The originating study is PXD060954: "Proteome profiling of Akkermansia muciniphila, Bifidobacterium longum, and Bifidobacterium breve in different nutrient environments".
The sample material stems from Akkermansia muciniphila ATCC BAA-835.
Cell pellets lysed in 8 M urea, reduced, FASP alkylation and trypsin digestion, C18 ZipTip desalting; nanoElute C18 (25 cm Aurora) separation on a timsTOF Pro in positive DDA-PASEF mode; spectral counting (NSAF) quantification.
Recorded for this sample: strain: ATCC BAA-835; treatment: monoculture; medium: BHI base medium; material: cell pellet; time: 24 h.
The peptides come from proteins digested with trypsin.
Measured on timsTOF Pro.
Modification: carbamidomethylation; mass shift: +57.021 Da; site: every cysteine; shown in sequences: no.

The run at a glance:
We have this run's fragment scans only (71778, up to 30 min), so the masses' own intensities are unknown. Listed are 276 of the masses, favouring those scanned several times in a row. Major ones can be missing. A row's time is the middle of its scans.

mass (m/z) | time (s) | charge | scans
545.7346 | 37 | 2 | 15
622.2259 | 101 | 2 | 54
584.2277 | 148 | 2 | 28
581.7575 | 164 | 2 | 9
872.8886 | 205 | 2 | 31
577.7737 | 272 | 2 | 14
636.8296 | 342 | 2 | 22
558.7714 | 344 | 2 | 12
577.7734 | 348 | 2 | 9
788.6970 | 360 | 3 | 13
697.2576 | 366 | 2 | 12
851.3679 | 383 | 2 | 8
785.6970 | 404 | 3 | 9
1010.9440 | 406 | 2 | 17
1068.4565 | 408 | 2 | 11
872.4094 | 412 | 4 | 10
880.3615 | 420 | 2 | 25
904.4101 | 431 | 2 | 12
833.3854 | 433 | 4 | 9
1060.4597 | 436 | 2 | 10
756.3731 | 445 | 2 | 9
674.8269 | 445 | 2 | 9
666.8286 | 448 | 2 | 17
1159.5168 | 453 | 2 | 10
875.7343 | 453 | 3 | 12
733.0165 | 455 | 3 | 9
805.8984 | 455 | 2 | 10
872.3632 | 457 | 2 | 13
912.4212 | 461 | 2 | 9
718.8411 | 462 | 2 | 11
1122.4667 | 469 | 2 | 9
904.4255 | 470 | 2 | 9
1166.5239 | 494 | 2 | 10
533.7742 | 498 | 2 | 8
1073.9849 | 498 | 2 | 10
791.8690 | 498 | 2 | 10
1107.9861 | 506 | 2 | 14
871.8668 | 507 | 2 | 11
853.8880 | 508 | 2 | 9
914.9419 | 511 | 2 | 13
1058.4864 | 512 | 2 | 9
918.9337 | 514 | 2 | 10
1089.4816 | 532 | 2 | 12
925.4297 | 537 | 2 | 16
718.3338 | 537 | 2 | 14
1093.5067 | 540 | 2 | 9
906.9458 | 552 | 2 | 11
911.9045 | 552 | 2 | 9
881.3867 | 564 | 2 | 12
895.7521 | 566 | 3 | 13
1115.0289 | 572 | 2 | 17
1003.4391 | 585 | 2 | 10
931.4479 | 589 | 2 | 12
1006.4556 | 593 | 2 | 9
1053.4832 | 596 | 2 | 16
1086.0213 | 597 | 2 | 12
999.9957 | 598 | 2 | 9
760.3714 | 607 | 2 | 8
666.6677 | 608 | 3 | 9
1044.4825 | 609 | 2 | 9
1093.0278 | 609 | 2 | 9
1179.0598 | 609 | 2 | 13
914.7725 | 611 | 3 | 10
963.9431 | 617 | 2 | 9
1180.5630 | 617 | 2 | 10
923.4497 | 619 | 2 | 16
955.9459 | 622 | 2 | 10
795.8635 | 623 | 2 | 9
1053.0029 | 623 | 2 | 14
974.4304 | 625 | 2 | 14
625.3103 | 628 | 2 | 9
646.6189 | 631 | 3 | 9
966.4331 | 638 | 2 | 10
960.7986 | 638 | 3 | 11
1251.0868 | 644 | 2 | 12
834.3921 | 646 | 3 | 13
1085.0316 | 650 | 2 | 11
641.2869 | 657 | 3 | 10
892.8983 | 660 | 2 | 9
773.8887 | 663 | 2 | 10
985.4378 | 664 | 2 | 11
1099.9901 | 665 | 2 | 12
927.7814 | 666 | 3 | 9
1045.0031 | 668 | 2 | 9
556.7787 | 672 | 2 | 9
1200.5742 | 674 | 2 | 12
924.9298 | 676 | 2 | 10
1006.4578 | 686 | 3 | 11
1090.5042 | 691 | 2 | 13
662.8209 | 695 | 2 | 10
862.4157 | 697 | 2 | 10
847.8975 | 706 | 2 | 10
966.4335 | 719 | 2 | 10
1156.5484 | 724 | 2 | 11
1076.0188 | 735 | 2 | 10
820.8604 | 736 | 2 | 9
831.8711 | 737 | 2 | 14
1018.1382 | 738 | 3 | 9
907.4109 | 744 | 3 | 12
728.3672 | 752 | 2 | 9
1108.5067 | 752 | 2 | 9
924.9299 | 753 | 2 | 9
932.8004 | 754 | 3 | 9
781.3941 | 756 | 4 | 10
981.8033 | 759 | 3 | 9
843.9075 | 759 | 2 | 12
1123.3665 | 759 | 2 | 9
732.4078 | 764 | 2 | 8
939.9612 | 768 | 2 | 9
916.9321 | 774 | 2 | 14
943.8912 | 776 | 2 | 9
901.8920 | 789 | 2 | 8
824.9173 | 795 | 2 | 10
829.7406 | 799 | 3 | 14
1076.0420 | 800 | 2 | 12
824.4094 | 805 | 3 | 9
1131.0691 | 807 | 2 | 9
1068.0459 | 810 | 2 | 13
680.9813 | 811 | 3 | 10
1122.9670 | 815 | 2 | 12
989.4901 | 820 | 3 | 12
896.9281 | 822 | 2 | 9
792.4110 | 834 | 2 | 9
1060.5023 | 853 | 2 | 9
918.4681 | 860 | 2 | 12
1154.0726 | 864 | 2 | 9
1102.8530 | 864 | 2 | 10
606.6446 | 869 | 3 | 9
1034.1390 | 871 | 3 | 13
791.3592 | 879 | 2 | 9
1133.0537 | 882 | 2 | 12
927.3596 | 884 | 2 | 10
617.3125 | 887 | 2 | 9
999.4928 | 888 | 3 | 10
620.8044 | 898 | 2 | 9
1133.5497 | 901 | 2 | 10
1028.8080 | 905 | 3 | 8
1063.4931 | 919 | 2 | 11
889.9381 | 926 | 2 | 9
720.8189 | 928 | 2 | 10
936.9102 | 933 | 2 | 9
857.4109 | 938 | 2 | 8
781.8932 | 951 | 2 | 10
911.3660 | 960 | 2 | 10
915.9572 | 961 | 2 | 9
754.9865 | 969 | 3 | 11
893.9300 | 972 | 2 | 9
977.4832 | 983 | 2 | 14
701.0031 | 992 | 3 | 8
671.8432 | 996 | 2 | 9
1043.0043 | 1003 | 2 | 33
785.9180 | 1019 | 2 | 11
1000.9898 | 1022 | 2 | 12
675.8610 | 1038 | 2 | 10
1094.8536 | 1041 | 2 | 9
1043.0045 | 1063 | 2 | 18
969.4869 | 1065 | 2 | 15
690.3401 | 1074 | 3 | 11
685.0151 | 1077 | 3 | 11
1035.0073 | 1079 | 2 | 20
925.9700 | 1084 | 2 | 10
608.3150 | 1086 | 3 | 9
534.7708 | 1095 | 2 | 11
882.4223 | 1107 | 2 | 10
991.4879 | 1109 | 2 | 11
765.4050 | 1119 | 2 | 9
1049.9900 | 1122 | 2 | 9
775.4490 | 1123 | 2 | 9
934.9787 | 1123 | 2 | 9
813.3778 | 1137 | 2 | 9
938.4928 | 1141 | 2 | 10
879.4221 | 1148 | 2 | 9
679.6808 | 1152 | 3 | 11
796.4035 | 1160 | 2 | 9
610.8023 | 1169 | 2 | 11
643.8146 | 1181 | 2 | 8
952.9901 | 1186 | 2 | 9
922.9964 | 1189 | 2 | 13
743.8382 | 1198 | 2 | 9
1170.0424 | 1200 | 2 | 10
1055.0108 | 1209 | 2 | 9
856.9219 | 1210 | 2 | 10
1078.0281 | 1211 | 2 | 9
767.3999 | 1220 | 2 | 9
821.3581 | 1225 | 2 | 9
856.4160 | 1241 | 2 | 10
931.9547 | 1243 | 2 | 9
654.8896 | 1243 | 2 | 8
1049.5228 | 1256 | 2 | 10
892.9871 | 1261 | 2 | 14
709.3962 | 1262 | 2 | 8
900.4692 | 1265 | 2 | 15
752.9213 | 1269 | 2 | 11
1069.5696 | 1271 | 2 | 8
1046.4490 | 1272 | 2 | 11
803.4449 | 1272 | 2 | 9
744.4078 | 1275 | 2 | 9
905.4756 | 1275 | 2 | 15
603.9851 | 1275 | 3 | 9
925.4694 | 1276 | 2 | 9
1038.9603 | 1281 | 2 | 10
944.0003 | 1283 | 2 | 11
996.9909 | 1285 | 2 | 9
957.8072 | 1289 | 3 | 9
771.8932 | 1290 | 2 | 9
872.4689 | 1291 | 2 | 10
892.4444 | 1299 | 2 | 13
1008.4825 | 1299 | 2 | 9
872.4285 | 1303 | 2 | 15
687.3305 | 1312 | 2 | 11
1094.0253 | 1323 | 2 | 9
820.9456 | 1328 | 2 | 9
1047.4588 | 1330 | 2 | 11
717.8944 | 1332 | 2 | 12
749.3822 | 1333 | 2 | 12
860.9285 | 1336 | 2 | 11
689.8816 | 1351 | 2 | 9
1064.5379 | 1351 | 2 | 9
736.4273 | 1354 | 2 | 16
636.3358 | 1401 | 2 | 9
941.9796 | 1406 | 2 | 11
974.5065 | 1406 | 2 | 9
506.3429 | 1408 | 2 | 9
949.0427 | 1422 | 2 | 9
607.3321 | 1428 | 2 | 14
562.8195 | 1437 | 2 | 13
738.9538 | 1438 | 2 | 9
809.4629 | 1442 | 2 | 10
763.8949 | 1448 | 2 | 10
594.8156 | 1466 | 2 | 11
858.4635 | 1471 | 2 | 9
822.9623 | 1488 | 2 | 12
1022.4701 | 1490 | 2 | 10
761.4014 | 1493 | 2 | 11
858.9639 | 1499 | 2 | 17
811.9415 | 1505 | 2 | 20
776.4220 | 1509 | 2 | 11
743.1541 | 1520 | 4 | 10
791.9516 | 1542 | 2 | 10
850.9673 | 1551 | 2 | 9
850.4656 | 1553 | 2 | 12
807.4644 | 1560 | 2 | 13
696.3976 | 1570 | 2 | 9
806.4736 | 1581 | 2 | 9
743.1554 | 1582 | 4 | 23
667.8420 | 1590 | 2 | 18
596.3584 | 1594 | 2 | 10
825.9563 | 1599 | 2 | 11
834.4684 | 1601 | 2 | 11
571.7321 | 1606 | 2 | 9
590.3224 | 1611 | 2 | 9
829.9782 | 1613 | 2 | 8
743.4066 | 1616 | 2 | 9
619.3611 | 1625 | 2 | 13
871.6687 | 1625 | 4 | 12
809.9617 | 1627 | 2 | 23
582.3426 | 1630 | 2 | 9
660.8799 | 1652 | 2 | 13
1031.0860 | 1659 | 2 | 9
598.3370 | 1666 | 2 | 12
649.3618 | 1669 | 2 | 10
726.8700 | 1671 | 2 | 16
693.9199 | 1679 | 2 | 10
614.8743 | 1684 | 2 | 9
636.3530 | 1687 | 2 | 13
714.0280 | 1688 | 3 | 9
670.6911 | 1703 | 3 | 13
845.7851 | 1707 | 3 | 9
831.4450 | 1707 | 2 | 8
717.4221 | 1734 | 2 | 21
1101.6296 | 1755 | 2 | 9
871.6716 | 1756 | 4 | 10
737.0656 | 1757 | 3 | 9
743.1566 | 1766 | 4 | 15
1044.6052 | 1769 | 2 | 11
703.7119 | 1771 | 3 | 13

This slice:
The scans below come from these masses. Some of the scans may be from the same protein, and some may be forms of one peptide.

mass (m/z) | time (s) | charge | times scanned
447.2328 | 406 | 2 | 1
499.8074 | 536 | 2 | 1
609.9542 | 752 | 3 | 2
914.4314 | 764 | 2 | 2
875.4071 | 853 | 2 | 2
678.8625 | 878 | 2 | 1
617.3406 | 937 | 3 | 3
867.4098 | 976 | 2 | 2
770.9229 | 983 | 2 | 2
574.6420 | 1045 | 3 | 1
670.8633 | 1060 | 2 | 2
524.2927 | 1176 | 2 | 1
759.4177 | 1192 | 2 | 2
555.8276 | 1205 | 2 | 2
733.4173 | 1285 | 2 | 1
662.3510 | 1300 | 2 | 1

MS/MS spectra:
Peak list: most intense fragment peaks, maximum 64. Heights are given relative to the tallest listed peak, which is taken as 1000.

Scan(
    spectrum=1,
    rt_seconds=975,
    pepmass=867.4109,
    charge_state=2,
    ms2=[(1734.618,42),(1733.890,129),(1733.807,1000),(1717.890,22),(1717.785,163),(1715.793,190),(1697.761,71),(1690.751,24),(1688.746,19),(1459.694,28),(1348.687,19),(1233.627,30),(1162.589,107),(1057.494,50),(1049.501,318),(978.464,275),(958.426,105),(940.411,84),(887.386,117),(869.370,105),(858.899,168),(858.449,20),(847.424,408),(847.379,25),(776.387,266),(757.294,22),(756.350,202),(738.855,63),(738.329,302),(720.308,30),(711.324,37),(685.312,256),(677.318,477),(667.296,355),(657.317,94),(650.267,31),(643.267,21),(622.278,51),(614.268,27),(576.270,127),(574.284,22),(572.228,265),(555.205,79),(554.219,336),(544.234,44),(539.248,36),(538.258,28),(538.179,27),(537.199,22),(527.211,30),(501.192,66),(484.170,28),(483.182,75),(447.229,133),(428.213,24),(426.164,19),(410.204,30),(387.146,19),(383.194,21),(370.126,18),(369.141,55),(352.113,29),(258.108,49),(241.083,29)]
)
First choice: EQENALAMAVTESNAR - almost certain
Labelled peaks: b(2)-NH3 (241.083); b(2) (258.108); b(3)-H2O (369.141); b(3)-NH3 (370.126); b(3) (387.146); internal ENAL (428.213); y(4) (447.229); b(4)-H2O (483.182); b(4)-NH3 (484.170); b(4) (501.192); a(5) (544.234); b(5)-H2O (554.219); b(5)-NH3 (555.205); b(5) (572.228); y(5) (576.270); a(6) (657.317); b(6)-H2O (667.296); y(6) (677.318); b(6) (685.312); y(14) 2+ (738.855); b(7) (756.350); y(7) (776.387); y(8) (847.424); parent-NH3 2+ (858.899); b(8)-H2O (869.370); b(8) (887.386); b(9)-H2O (940.411); b(9) (958.426); y(9) (978.464); y(10) (1049.501); b(10) (1057.494); y(11) (1162.589); y(12) (1233.627); parent (1733.807)

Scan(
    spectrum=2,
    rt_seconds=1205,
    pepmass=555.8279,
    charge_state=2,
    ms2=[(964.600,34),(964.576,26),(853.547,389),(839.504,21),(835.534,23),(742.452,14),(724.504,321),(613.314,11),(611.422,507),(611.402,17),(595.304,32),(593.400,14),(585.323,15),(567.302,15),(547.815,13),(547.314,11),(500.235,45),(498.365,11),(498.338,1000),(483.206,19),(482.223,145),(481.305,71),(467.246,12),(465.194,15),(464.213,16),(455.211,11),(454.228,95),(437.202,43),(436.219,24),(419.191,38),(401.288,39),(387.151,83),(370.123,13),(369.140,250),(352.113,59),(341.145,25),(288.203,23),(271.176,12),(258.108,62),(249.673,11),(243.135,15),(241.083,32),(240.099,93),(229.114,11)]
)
First choice: EQEIIPLIR - almost certain
Labelled peaks: b(2)-H2O (240.099); b(2)-NH3 (241.083); internal EI (243.135); y(4) 2+ (249.673); b(2) (258.108); y(2)-NH3 (271.176); y(2) (288.203); b(3)-H2O (369.140); b(3)-NH3 (370.123); b(3) (387.151); y(3) (401.288); y(4)-NH3 (481.305); b(4)-H2O (482.223); b(4)-NH3 (483.206); y(4) (498.338); b(4) (500.235); parent-NH3 2+ (547.314); parent-NH3 2+ M+1 (547.815); a(5) (585.323); b(5)-H2O (595.304); y(5) (611.422); b(5) (613.314); y(6) (724.504); y(7)-H2O (835.534); y(7) (853.547); y(8)-NH3 (964.576)

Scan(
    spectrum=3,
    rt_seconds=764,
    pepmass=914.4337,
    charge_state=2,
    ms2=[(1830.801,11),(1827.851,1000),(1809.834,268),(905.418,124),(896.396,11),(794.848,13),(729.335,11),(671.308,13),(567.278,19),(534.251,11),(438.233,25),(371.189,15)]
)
First choice: QIEHYNEAYLEYQK - highly likely
Labelled peaks: b(3) (371.189); y(3) (438.233); y(4) (567.278); b(5) (671.308); y(11) 2+ (729.335); b(7)-H2O (896.396); parent-H2O 2+ (905.418); parent (1827.851)

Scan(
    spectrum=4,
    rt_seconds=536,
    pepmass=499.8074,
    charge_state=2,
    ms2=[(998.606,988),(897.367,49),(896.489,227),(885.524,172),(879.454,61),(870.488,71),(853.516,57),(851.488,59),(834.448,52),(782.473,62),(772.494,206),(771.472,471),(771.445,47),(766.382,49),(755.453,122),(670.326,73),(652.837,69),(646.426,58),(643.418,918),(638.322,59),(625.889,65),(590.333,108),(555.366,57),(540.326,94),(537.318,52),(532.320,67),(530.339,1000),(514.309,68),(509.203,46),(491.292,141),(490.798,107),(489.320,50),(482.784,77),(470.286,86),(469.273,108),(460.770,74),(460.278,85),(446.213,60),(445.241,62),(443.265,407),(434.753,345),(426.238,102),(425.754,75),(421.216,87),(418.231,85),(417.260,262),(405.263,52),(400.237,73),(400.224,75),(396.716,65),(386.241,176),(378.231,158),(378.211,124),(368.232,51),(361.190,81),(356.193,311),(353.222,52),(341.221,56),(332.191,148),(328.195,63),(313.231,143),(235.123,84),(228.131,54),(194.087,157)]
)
First choice: LNQLINKR - almost certain
Labelled peaks: b(2) (228.131); a(3) (328.195); b(3) (356.193); y(6) 2+ (386.241); y(3)-NH3 (400.224); y(3) (417.260); y(7)-NH3 2+ (434.753); y(7) 2+ (443.265); b(4) (469.273); parent-H2O 2+ (490.798); parent-NH3 2+ (491.292); y(4) (530.339); y(5) (643.418); y(6) (771.472); y(7) (885.524); parent (998.606)

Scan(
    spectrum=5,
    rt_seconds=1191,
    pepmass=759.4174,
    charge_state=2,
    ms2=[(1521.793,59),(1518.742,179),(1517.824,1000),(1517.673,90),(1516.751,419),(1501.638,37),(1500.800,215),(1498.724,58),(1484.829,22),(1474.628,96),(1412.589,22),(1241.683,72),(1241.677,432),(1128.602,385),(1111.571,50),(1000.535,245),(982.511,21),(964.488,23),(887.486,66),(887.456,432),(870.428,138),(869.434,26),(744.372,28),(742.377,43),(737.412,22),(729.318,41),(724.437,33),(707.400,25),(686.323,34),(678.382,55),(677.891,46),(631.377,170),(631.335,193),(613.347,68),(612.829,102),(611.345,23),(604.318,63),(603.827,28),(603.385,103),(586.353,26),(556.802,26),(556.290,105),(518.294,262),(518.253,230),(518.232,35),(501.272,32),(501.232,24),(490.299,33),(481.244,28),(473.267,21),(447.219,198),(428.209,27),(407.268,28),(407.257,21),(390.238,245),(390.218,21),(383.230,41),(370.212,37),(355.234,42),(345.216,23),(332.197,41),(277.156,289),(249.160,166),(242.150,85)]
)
First choice: YLLQIQQLADQGK - almost certain
Labelled peaks: internal LQ (242.150); a(2) (249.160); b(2) (277.156); y(3) (332.197); internal LLQ (355.234); b(3) (390.238); y(4) (447.219); a(4) (490.299); y(5)-NH3 (501.232); b(4)-NH3 (501.272); y(5) (518.253); b(4) (518.294); y(10)-NH3 2+ (556.290); a(5) (603.385); y(11)-NH3 2+ (612.829); y(6) (631.335); b(5) (631.377); y(12) 2+ (677.891); y(7)-NH3 (742.377); y(8)-H2O (869.434); y(8)-NH3 (870.428); y(8) (887.456); b(7) (887.486); y(9) (1000.535); y(10)-NH3 (1111.571); y(10) (1128.602); y(11) (1241.683); parent (1517.824)

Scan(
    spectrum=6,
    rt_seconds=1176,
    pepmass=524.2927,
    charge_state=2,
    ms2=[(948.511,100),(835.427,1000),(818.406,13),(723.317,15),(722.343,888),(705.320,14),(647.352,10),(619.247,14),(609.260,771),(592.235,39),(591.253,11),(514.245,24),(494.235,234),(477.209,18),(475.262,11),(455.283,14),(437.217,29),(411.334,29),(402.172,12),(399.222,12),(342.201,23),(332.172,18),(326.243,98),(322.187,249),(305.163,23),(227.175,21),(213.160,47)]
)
First choice: VLLIDGDFR - almost certain
Labelled peaks: b(2) (213.160); internal LL (227.175); y(2)-NH3 (305.163); y(2) (322.187); b(3) (326.243); internal LID (342.201); internal LIDG (399.222); y(3) (437.217); internal LLID (455.283); y(4)-NH3 (477.209); y(4) (494.235); y(5)-H2O (591.253); y(5)-NH3 (592.235); y(5) (609.260); y(6)-NH3 (705.320); y(6) (722.343); y(7)-NH3 (818.406); y(7) (835.427); y(8) (948.511)

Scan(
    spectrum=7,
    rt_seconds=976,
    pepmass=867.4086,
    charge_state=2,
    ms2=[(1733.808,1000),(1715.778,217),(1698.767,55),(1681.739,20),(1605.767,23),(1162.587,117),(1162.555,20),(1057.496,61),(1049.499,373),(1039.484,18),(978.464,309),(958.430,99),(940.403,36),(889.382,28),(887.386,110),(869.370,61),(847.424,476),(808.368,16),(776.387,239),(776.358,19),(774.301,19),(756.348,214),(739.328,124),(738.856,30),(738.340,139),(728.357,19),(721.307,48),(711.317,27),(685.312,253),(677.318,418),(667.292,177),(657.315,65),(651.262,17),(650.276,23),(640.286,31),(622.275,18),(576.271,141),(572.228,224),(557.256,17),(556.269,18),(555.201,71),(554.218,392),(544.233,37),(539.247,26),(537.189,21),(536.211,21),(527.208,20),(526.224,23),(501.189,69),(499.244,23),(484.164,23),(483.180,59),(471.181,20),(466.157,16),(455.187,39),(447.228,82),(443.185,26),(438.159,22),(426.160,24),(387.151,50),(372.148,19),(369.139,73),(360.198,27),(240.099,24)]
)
Same precursor as scan 1 and at about the same time. Recurring here: scan 1's y(5), y(6), y(7), y(8), y(9), y(10), y(11) and y(14) 2+.
First choice: EQENALAMAVTESNAR - almost certain
Labelled peaks: b(2)-H2O (240.099); y(3) (360.198); b(3)-H2O (369.139); internal QEN (372.148); b(3) (387.151); internal QENA (443.185); y(4) (447.228); b(4)-H2O (483.180); b(4)-NH3 (484.164); b(4) (501.189); a(5) (544.233); b(5)-H2O (554.218); b(5)-NH3 (555.201); b(5) (572.228); y(5) (576.271); a(6) (657.315); y(6) (677.318); b(6) (685.312); a(7) (728.357); b(7)-H2O (738.340); y(14) 2+ (738.856); b(7)-NH3 (739.328); b(7) (756.348); y(7) (776.387); y(8) (847.424); b(8)-H2O (869.370); b(8) (887.386); b(9) (958.430); y(9) (978.464); b(10)-H2O (1039.484); y(10) (1049.499); b(10) (1057.496); y(11) (1162.587); parent (1733.808)

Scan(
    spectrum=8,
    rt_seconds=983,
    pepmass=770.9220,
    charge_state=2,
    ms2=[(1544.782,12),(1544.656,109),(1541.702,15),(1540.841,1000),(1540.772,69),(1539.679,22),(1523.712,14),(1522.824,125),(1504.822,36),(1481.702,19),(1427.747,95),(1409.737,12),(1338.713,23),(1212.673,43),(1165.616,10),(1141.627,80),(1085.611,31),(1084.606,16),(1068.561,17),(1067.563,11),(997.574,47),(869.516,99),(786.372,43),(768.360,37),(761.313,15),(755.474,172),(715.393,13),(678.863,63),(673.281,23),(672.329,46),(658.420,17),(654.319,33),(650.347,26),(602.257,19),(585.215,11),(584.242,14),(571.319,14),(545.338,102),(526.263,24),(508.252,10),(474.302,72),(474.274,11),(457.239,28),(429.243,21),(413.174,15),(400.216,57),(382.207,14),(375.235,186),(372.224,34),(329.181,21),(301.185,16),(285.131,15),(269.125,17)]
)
First choice: IAGSAGSQNPIAVSLR - almost certain
Labelled peaks: a(4) (301.185); b(4) (329.181); a(5) (372.224); y(3) (375.235); b(5)-H2O (382.207); b(5) (400.216); a(6) (429.243); b(6) (457.239); y(4) (474.302); b(7)-H2O (526.263); y(5) (545.338); y(11) 2+ (571.319); y(13) 2+ (650.347); b(8)-H2O (654.319); y(6) (658.420); b(8) (672.329); y(14) 2+ (678.863); y(7) (755.474); b(9)-H2O (768.360); b(9) (786.372); y(8) (869.516); y(9) (997.574); y(10) (1084.606); y(11) (1141.627); y(12) (1212.673); y(14)-H2O (1338.713); y(15)-H2O (1409.737); y(15) (1427.747); parent (1540.841)

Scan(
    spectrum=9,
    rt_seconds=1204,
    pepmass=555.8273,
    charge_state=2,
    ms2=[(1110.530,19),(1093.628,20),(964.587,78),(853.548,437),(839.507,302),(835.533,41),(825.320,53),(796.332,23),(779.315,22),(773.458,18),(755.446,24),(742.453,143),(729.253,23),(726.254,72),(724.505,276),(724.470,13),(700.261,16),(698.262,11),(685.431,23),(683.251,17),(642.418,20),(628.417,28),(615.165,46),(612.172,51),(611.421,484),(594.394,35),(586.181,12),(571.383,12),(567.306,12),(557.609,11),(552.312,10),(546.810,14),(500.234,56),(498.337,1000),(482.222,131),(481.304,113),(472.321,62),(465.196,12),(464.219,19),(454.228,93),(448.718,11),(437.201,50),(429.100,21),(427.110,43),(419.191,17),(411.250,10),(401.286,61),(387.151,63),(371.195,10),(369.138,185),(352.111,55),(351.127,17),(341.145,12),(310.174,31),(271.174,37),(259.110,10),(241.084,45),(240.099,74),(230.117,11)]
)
Same precursor as scan 2 and at about the same time. The peaks in common include scan 2's b(3), b(4), y(3), y(4), y(5), y(6) and y(7).
First choice: EQEIIPLIR - almost certain
Labelled peaks: b(2)-H2O (240.099); b(2)-NH3 (241.084); y(2)-NH3 (271.174); b(3)-H2O (369.138); b(3) (387.151); y(3) (401.286); b(4)-H2O (482.222); y(4) (498.337); b(4) (500.234); y(5)-NH3 (594.394); y(5) (611.421); y(6) (724.505); y(7)-H2O (835.533); y(7) (853.548); y(8)-NH3 (964.587)

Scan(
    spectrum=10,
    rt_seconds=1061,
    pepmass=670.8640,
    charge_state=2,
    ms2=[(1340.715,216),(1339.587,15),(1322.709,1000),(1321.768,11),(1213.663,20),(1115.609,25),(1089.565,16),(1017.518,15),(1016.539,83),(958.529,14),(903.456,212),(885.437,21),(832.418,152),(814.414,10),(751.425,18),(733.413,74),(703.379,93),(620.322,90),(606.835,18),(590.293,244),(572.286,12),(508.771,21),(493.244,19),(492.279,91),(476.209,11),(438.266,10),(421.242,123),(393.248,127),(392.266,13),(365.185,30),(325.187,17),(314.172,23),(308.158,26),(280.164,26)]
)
First choice: QPVIAELPQMSK - almost certain
Labelled peaks: b(3)-NH3 (308.158); b(3) (325.187); y(3) (365.185); b(4)-NH3 (421.242); b(4) (438.266); y(4)-NH3 (476.209); b(5)-NH3 (492.279); y(4) (493.244); y(9) 2+ (508.771); y(5)-H2O (572.286); y(5) (590.293); y(11) 2+ (606.835); y(6) (703.379); b(7)-H2O (733.413); b(7) (751.425); y(7)-H2O (814.414); y(7) (832.418); y(8)-H2O (885.437); y(8) (903.456); b(9)-H2O (958.529); y(9) (1016.539); b(10)-H2O (1089.565); y(10) (1115.609); parent (1340.715)

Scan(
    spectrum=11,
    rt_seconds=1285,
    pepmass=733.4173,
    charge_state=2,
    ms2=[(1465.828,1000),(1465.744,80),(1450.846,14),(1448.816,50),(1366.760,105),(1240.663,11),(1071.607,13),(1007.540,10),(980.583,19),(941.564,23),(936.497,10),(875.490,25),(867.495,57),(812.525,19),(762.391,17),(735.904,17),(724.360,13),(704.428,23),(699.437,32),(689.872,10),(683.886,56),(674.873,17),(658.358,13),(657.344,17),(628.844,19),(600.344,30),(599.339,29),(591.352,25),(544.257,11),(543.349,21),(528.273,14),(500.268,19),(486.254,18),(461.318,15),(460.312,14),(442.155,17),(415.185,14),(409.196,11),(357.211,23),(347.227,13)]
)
First choice: VKEELYLMLLSK - almost certain
Labelled peaks: y(3) (347.227); b(3) (357.211); y(4) (460.312); b(4) (486.254); internal KEEL (500.268); y(5) (591.352); b(5) (599.339); y(11)-H2O 2+ (674.873); y(11) 2+ (683.886); y(6) (704.428); b(6) (762.391); y(7) (867.495); b(7) (875.490); y(8) (980.583); y(11) (1366.760); parent (1465.828)

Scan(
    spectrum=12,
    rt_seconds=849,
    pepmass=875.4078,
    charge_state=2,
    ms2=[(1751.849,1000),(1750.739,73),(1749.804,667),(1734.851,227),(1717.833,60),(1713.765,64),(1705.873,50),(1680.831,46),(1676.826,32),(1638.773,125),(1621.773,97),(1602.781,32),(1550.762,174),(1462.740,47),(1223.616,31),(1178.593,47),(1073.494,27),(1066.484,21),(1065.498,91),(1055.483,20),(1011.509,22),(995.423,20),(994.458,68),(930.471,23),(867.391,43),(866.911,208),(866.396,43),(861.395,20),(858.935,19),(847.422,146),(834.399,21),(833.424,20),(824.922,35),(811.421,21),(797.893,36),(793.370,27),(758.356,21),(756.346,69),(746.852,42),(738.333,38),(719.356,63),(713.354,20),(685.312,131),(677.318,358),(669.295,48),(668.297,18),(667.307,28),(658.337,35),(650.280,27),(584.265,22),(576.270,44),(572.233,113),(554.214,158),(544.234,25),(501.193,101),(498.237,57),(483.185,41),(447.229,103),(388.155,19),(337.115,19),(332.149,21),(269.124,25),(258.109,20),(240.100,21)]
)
Relative to scan 1, the neutral mass is about 15.99 Da heavier. Recurring here: scan 1's b(4), b(5), b(6), b(7), y(4), y(5), y(6) and y(8). Moved by the same mass, divided by the ion's charge: scan 1's b(10) to 1073.494, y(9) to 994.458, y(10) to 1065.498, y(11) to 1178.593, y(14) 2+ to 746.852.
First choice: EQENALAM(+15.99)AVTESNAR - almost certain
Labelled peaks: b(2)-H2O (240.100); b(2) (258.109); y(4) (447.229); b(4)-H2O (483.185); b(4) (501.193); a(5) (544.234); b(5)-H2O (554.214); b(5) (572.233); y(5) (576.270); b(6)-H2O (667.307); y(6) (677.318); b(6) (685.312); b(7)-H2O (738.333); y(14) 2+ (746.852); b(7) (756.346); y(8) (847.422); parent-H2O 2+ (866.396); y(9) (994.458); b(10)-H2O (1055.483); y(10) (1065.498); b(10) (1073.494); y(11) (1178.593); parent (1749.804)

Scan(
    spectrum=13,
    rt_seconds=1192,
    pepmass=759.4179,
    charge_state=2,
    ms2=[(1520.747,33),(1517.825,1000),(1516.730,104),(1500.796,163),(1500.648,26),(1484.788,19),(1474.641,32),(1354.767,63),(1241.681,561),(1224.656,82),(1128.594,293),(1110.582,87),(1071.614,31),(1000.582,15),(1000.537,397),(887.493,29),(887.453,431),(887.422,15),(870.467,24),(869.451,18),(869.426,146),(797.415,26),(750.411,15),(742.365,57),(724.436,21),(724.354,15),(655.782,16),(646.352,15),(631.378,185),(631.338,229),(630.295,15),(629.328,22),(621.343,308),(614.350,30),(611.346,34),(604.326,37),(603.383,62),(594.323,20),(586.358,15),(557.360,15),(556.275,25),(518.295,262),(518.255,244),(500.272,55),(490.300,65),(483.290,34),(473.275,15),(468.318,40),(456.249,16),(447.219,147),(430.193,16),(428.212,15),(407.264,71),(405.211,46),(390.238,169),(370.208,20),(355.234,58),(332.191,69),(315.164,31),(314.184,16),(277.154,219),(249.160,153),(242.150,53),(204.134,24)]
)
The same precursor as scan 5 and at about the same time. Recurring here: scan 5's y(3), y(4), y(5), y(6), y(8), y(9), y(10) and y(11).
First choice: YLLQIQQLADQGK - almost certain
Labelled peaks: y(2) (204.134); internal LQ (242.150); a(2) (249.160); b(2) (277.154); y(3)-NH3 (315.164); y(3) (332.191); internal LLQ (355.234); internal QIQ (370.208); b(3) (390.238); internal QLAD (428.212); y(4)-NH3 (430.193); y(4) (447.219); internal LLQI (468.318); internal LQIQ (483.290); a(4) (490.300); y(5) (518.255); b(4) (518.295); a(5) (603.383); b(5)-NH3 (614.350); y(11) 2+ (621.343); y(6) (631.338); b(5) (631.378); y(7)-NH3 (742.365); parent-H2O 2+ (750.411); y(8)-H2O (869.451); b(7)-NH3 (870.467); y(8) (887.453); b(7) (887.493); y(9) (1000.537); b(8) (1000.582); b(9) (1071.614); y(10)-H2O (1110.582); y(10) (1128.594); y(11)-NH3 (1224.656); y(11) (1241.681); y(12) (1354.767); parent (1517.825)

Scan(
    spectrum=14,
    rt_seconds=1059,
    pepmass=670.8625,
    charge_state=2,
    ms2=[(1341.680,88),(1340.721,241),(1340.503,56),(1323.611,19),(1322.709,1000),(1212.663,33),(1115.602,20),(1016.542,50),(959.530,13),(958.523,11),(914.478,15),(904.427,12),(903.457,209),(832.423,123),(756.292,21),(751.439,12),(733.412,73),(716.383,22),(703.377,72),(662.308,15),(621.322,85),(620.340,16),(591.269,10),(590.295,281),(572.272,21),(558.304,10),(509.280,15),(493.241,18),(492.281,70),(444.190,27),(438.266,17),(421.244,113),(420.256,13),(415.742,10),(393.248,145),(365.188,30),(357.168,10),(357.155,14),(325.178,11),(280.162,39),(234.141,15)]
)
Same precursor as scan 10 and at about the same time. Shared peaks include scan 10's y(3), y(4), y(5), y(6), y(7), y(8), y(9) and y(10).
First choice: QPVIAELPQMSK - almost certain
Labelled peaks: y(2) (234.141); internal PQM (357.155); y(3) (365.188); b(4)-H2O (420.256); b(4)-NH3 (421.244); b(4) (438.266); internal PQMS (444.190); b(5)-NH3 (492.281); y(4) (493.241); y(10) 2+ (558.304); y(5) (590.295); b(6)-H2O (620.340); b(6)-NH3 (621.322); y(6) (703.377); b(7)-H2O (733.412); b(7) (751.439); y(7) (832.423); y(8) (903.457); b(9)-H2O (958.523); b(9)-NH3 (959.530); y(9) (1016.542); y(10) (1115.602); y(11) (1212.663); parent (1340.721)

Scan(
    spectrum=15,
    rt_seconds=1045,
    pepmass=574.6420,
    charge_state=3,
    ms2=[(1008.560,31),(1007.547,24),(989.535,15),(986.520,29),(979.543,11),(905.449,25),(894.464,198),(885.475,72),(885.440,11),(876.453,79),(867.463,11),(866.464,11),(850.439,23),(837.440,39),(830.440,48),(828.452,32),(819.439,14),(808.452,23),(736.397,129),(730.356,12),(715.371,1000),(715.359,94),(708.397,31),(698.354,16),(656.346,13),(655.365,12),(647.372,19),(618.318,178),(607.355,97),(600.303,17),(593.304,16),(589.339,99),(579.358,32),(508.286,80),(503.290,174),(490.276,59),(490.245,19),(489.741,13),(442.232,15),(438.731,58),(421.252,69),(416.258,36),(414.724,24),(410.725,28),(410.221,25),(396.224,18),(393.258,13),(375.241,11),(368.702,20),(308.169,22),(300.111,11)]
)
First choice: HGLISVETGLPDSGIAR - almost certain
Labelled peaks: b(3) (308.169); b(7) 2+ (368.702); a(4) (393.258); b(8)-H2O 2+ (410.221); y(8) 2+ (414.724); y(4) (416.258); b(4) (421.252); b(9)-H2O 2+ (438.731); b(5)-H2O (490.276); y(5) (503.290); b(5) (508.286); a(6) (579.358); b(6)-H2O (589.339); y(6)-H2O (600.303); b(6) (607.355); y(6) (618.318); a(7) (708.397); y(7) (715.371); b(7) (736.397); b(8)-H2O (819.439); y(8) (828.452); b(8) (837.440); a(9) (866.464); y(9)-H2O (867.463); b(9)-H2O (876.453); y(9) (885.475); b(9) (894.464); y(10) (986.520); b(10)-H2O (989.535); b(10) (1007.547)

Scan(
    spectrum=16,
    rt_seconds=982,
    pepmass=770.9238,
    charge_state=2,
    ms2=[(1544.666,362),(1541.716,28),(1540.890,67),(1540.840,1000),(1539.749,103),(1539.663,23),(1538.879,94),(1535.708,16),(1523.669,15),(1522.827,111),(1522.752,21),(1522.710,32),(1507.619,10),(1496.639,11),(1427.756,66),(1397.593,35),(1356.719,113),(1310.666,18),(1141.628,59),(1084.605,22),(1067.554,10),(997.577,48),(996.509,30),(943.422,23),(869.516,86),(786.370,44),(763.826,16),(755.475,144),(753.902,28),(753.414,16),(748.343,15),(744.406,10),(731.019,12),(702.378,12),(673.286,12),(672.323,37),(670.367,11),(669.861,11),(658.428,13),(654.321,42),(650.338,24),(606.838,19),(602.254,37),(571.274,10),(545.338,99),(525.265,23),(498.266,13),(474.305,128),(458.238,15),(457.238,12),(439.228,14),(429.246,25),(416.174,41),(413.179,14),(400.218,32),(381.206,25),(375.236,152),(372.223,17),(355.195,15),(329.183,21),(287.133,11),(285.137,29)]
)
Same precursor as scan 8 and at about the same time. Shared peaks include that scan's y(5), y(6), y(7), y(8), y(9), y(10), y(11) and y(15).
First choice: IAGSAGSQNPIAVSLR - almost certain
Labelled peaks: internal AGSA (287.133); b(4) (329.183); a(5) (372.223); y(3) (375.236); b(5) (400.218); a(6) (429.246); b(6)-H2O (439.228); b(6) (457.238); y(4) (474.305); y(5) (545.338); y(12) 2+ (606.838); b(8)-H2O (654.321); y(6) (658.428); y(14)-H2O 2+ (669.861); y(14)-H2O 2+ M+1 (670.367); b(8) (672.323); y(7) (755.475); b(9) (786.370); y(8) (869.516); b(11) (996.509); y(9) (997.577); b(12) (1067.554); y(10) (1084.605); y(11) (1141.628); y(14) (1356.719); y(15) (1427.756); parent (1540.840)

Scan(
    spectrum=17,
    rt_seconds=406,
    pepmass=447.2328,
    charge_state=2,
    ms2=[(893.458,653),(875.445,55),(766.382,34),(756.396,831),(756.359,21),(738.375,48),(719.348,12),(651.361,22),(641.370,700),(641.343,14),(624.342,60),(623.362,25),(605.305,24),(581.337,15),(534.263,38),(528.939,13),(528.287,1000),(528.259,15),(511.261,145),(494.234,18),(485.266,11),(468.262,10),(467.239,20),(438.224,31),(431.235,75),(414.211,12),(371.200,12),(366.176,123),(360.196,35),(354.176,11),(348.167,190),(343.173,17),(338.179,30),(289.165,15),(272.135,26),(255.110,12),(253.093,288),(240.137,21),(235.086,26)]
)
First choice: HDLPAANR - almost certain
Labelled peaks: b(2)-H2O (235.086); b(2) (253.093); y(2)-NH3 (272.135); y(2) (289.165); a(3) (338.179); y(3)-NH3 (343.173); b(3)-H2O (348.167); internal PAAN (354.176); y(3) (360.196); b(3) (366.176); y(4)-NH3 (414.211); y(4) (431.235); parent-H2O 2+ (438.224); y(5)-NH3 (511.261); y(5) (528.287); b(5) (534.263); b(6) (605.305); y(6)-NH3 (624.342); y(6) (641.370); b(7) (719.348); y(7) (756.396); parent (893.458)

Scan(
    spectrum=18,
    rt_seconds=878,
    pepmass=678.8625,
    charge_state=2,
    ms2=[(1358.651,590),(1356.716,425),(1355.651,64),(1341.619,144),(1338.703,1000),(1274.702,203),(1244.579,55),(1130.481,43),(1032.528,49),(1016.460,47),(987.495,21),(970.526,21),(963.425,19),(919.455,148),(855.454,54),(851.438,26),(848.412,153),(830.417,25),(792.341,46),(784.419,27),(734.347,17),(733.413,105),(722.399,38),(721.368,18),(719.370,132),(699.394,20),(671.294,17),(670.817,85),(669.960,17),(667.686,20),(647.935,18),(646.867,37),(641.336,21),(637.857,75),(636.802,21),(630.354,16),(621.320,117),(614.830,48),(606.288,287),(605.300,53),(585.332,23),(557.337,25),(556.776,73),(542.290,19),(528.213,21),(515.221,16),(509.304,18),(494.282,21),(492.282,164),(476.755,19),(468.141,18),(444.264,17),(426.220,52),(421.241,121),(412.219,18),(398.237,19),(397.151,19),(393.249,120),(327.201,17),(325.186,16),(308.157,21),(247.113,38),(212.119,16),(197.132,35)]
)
Relative to scan 10, this peptide measures about 16.00 Da heavier. Recurring here: that scan's b(3). Shifted by that mass: that scan's y(5) to 606.288, y(6) to 719.370, y(7) to 848.412, y(8) to 919.455, y(9) to 1032.528.
First choice: QPVIAELPQM(+15.99)SK - almost certain
Labelled peaks: b(3)-NH3 (308.157); b(3) (325.186); b(4)-NH3 (421.241); b(5)-NH3 (492.282); b(5) (509.304); y(5)-CH4SO (542.290); y(5) (606.288); y(11) 2+ (614.830); b(6)-NH3 (621.320); y(6) (719.370); b(7)-H2O (733.413); y(7)-CH4SO (784.419); y(7) (848.412); y(8)-CH4SO (855.454); y(8) (919.455); y(9) (1032.528); parent (1356.716)

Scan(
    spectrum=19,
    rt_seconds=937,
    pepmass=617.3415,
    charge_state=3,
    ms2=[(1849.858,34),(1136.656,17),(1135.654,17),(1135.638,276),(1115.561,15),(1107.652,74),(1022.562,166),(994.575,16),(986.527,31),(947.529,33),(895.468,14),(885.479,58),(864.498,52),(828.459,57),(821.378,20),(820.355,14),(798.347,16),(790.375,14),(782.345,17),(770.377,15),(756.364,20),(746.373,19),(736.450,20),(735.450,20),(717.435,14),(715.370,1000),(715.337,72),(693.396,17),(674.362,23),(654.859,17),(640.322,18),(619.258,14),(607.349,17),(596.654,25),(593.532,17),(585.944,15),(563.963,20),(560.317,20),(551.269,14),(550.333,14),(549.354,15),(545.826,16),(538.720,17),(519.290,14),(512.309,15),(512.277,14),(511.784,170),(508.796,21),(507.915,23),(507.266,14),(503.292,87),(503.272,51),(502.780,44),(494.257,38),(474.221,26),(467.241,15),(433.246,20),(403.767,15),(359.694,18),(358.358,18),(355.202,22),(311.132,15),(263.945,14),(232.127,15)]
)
Compared with scan 15, the neutral mass is about 128.10 Da heavier. The peaks in common include that scan's y(5), y(7), y(8), y(9) and y(10). Moved by the same mass: that scan's b(4) to 549.354 (b(5) here), b(6) to 735.450 (b(7) here), b(7) to 864.498 (b(8) here), b(9) to 1022.562 (b(10) here), b(10) to 1135.654 (b(11) here).
First choice: KHGLISVETGLPDSGIAR - highly likely
Labelled peaks: b(10)-H2O 2+ (502.780); b(10)-NH3 2+ (503.272); y(5) (503.292); b(10) 2+ (511.784); b(5) (549.354); b(13) 2+ (674.362); y(7) (715.370); b(7)-H2O (717.435); b(7) (735.450); y(8) (828.459); b(8) (864.498); y(9) (885.479); b(9)-H2O (947.529); y(10) (986.527); b(10) (1022.562); a(11) (1107.652); y(11) (1115.561); b(11) (1135.654); b(11) M+1 (1136.656)

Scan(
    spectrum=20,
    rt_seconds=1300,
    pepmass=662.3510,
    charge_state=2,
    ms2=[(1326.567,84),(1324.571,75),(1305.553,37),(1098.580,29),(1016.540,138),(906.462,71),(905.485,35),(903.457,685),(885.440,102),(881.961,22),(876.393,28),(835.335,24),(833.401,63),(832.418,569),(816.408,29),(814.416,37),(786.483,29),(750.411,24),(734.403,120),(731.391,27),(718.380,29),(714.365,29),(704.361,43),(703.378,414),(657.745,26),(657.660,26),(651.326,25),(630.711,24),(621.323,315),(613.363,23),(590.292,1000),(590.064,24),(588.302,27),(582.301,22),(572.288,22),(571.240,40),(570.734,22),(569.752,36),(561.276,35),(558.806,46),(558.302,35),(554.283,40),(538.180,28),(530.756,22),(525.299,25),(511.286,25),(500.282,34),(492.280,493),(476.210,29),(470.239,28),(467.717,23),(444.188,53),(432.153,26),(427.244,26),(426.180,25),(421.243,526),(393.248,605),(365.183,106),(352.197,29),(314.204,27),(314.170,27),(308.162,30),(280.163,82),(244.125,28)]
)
Against scan 14, the neutral mass is about 17.02 Da lighter. Recurring here: scan 14's y(3), y(5), y(6), y(7), y(8), y(9) and y(10) 2+. Shifted by that mass: that scan's b(4) to 421.243, b(7) to 734.403.
First choice: (-17.03)-QPVIAELPQMSK - almost certain
Labelled peaks: a(3) (280.163); b(3) (308.162); internal IAE (314.170); y(6) 2+ (352.197); y(3) (365.183); a(4) (393.248); b(4) (421.243); internal PQMS (444.188); internal LPQM (470.239); y(4)-NH3 (476.210); b(5) (492.280); y(10) 2+ (558.302); y(10) 2+ M+1 (558.806); y(5)-H2O (572.288); y(5) (590.292); b(6) (621.323); y(6) (703.378); b(7) (734.403); y(7)-H2O (814.416); y(7) (832.418); y(8)-H2O (885.440); y(8) (903.457); y(9) (1016.540); y(10)-NH3 (1098.580)

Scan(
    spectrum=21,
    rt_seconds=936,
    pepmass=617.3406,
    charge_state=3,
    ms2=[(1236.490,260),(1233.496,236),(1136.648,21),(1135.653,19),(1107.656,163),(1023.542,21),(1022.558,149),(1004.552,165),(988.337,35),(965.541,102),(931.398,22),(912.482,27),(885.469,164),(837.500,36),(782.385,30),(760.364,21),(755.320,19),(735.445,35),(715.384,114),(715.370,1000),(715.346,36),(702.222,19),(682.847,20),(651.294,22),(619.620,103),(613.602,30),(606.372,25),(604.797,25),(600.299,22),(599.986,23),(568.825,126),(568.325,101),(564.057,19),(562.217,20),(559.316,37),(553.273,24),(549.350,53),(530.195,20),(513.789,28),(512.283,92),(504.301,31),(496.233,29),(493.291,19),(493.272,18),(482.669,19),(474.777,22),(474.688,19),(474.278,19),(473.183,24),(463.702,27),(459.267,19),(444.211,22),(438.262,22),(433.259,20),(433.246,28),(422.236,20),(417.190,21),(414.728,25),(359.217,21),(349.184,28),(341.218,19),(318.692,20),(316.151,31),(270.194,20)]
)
The same precursor as scan 19 and at about the same time. Recurring here: scan 19's b(5), b(7), b(10), b(11), y(7) and y(9).
First choice: KHGLISVETGLPDSGIAR - highly likely
Labelled peaks: internal SVE (316.151); b(6) 2+ (318.692); y(7)-H2O 2+ (349.184); b(7)-H2O 2+ (359.217); y(8) 2+ (414.728); b(9)-H2O 2+ (474.278); b(9)-H2O 2+ M+1 (474.777); b(5) (549.350); b(11)-H2O 2+ (559.316); b(11) 2+ (568.325); b(11) 2+ M+1 (568.825); y(6)-H2O (600.299); y(7) (715.370); b(7) (735.445); y(9) (885.469); b(9) (965.541); b(10)-H2O (1004.552); b(10) (1022.558); b(11) (1135.653); b(11) M+1 (1136.648)

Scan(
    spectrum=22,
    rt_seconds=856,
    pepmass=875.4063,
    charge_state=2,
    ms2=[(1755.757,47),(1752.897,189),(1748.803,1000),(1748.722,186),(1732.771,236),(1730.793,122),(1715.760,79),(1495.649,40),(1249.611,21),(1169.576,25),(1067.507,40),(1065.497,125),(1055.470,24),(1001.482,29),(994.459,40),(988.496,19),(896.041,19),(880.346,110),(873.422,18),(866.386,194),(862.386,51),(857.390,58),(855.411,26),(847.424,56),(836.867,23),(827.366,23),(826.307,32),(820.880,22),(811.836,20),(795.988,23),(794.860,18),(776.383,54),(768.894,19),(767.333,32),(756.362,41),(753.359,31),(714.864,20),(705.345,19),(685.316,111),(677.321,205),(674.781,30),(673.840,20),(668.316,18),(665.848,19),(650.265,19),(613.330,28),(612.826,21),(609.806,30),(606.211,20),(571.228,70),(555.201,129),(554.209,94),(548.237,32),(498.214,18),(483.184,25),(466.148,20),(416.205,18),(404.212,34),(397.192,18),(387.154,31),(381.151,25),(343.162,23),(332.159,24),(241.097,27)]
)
Same precursor as scan 12 and at about the same time. The peaks in common include scan 12's b(6), b(7), y(6), y(8), y(9) and y(10).
First choice: EQENALAM(+15.99)AVTESNAR - highly likely
Labelled peaks: b(3) (387.154); b(4)-H2O (483.184); b(5)-NH3 (555.201); y(6) (677.321); b(6) (685.316); b(7) (756.362); y(7) (776.383); y(8) (847.424); parent-H2O 2+ (866.386); y(9) (994.459); b(10)-H2O (1055.470); y(10) (1065.497); y(12) (1249.611)

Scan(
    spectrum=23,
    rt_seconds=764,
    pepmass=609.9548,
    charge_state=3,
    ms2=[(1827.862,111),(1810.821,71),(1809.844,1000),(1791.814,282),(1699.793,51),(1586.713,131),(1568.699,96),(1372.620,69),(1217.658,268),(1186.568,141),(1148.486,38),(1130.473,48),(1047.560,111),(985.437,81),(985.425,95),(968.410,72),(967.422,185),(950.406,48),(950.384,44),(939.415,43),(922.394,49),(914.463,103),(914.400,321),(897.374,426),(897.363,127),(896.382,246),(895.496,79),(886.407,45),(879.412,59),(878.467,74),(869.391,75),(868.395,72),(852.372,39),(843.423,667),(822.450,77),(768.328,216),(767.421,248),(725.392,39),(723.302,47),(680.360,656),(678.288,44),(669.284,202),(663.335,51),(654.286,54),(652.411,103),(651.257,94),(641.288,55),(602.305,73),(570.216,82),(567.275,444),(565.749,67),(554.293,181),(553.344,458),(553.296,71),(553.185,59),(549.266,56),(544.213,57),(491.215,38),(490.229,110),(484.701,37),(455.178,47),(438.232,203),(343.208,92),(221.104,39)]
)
First choice: QIEHYNEAYLEYQK - almost certain
Labelled peaks: y(3) (438.232); internal EHYN (544.213); y(4)-H2O (549.266); b(9)-H2O 2+ (565.749); y(4) (567.275); b(5)-NH3 (654.286); y(5)-NH3 (663.335); y(5) (680.360); b(6)-NH3 (768.328); y(6) (843.423); a(7) (886.407); b(7)-H2O (896.382); b(7)-NH3 (897.374); b(7) (914.400); y(7) (914.463); b(8)-H2O (967.422); b(8)-NH3 (968.410); b(8) (985.437); b(9) (1148.486); b(11)-H2O (1372.620); y(12)-H2O (1568.699); y(12) (1586.713); y(13) (1699.793); parent (1827.862)

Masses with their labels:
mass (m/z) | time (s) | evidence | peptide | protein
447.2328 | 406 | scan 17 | HDLPAANR | non-specific protein-tyrosine kinase (B2UPB6)
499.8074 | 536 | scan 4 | LNQLINKR | non-specific protein-tyrosine kinase (B2UPB6)
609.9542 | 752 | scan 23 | QIEHYNEAYLEYQK | non-specific protein-tyrosine kinase (B2UPB6)
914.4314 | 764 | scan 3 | QIEHYNEAYLEYQK | non-specific protein-tyrosine kinase (B2UPB6)
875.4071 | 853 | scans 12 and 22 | EQENALAM(+15.99)AVTESNAR | non-specific protein-tyrosine kinase (B2UPB6)
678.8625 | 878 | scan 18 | QPVIAELPQM(+15.99)SK | non-specific protein-tyrosine kinase (B2UPB6)
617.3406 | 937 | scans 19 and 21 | KHGLISVETGLPDSGIAR | non-specific protein-tyrosine kinase (B2UPB6)
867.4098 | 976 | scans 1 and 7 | EQENALAMAVTESNAR | non-specific protein-tyrosine kinase (B2UPB6)
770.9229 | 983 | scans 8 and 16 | IAGSAGSQNPIAVSLR | non-specific protein-tyrosine kinase (B2UPB6)
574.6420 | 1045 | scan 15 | HGLISVETGLPDSGIAR | non-specific protein-tyrosine kinase (B2UPB6)
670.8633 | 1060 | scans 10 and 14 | QPVIAELPQMSK | non-specific protein-tyrosine kinase (B2UPB6)
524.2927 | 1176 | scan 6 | VLLIDGDFR | non-specific protein-tyrosine kinase (B2UPB6)
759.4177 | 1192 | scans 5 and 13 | YLLQIQQLADQGK | non-specific protein-tyrosine kinase (B2UPB6)
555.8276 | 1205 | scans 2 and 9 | EQEIIPLIR | non-specific protein-tyrosine kinase (B2UPB6)
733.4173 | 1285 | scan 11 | VKEELYLMLLSK | non-specific protein-tyrosine kinase (B2UPB6)
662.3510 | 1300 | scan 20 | (-17.03)-QPVIAELPQMSK | non-specific protein-tyrosine kinase (B2UPB6)

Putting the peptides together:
- Scans 1, 2, 3, 4, 5, 6, 7, 8, 9, 10, 11, 12, 13, 14, 15, 16, 17, 18, 19, 20, 21, 22 and 23: 12 peptides of non-specific protein-tyrosine kinase (Amuc_2078, B2UPB6). These scans cover residues 352-399, 424-431, 445-453, 457-484, 533-552, 623-631 and 743-755 of its 800 residues.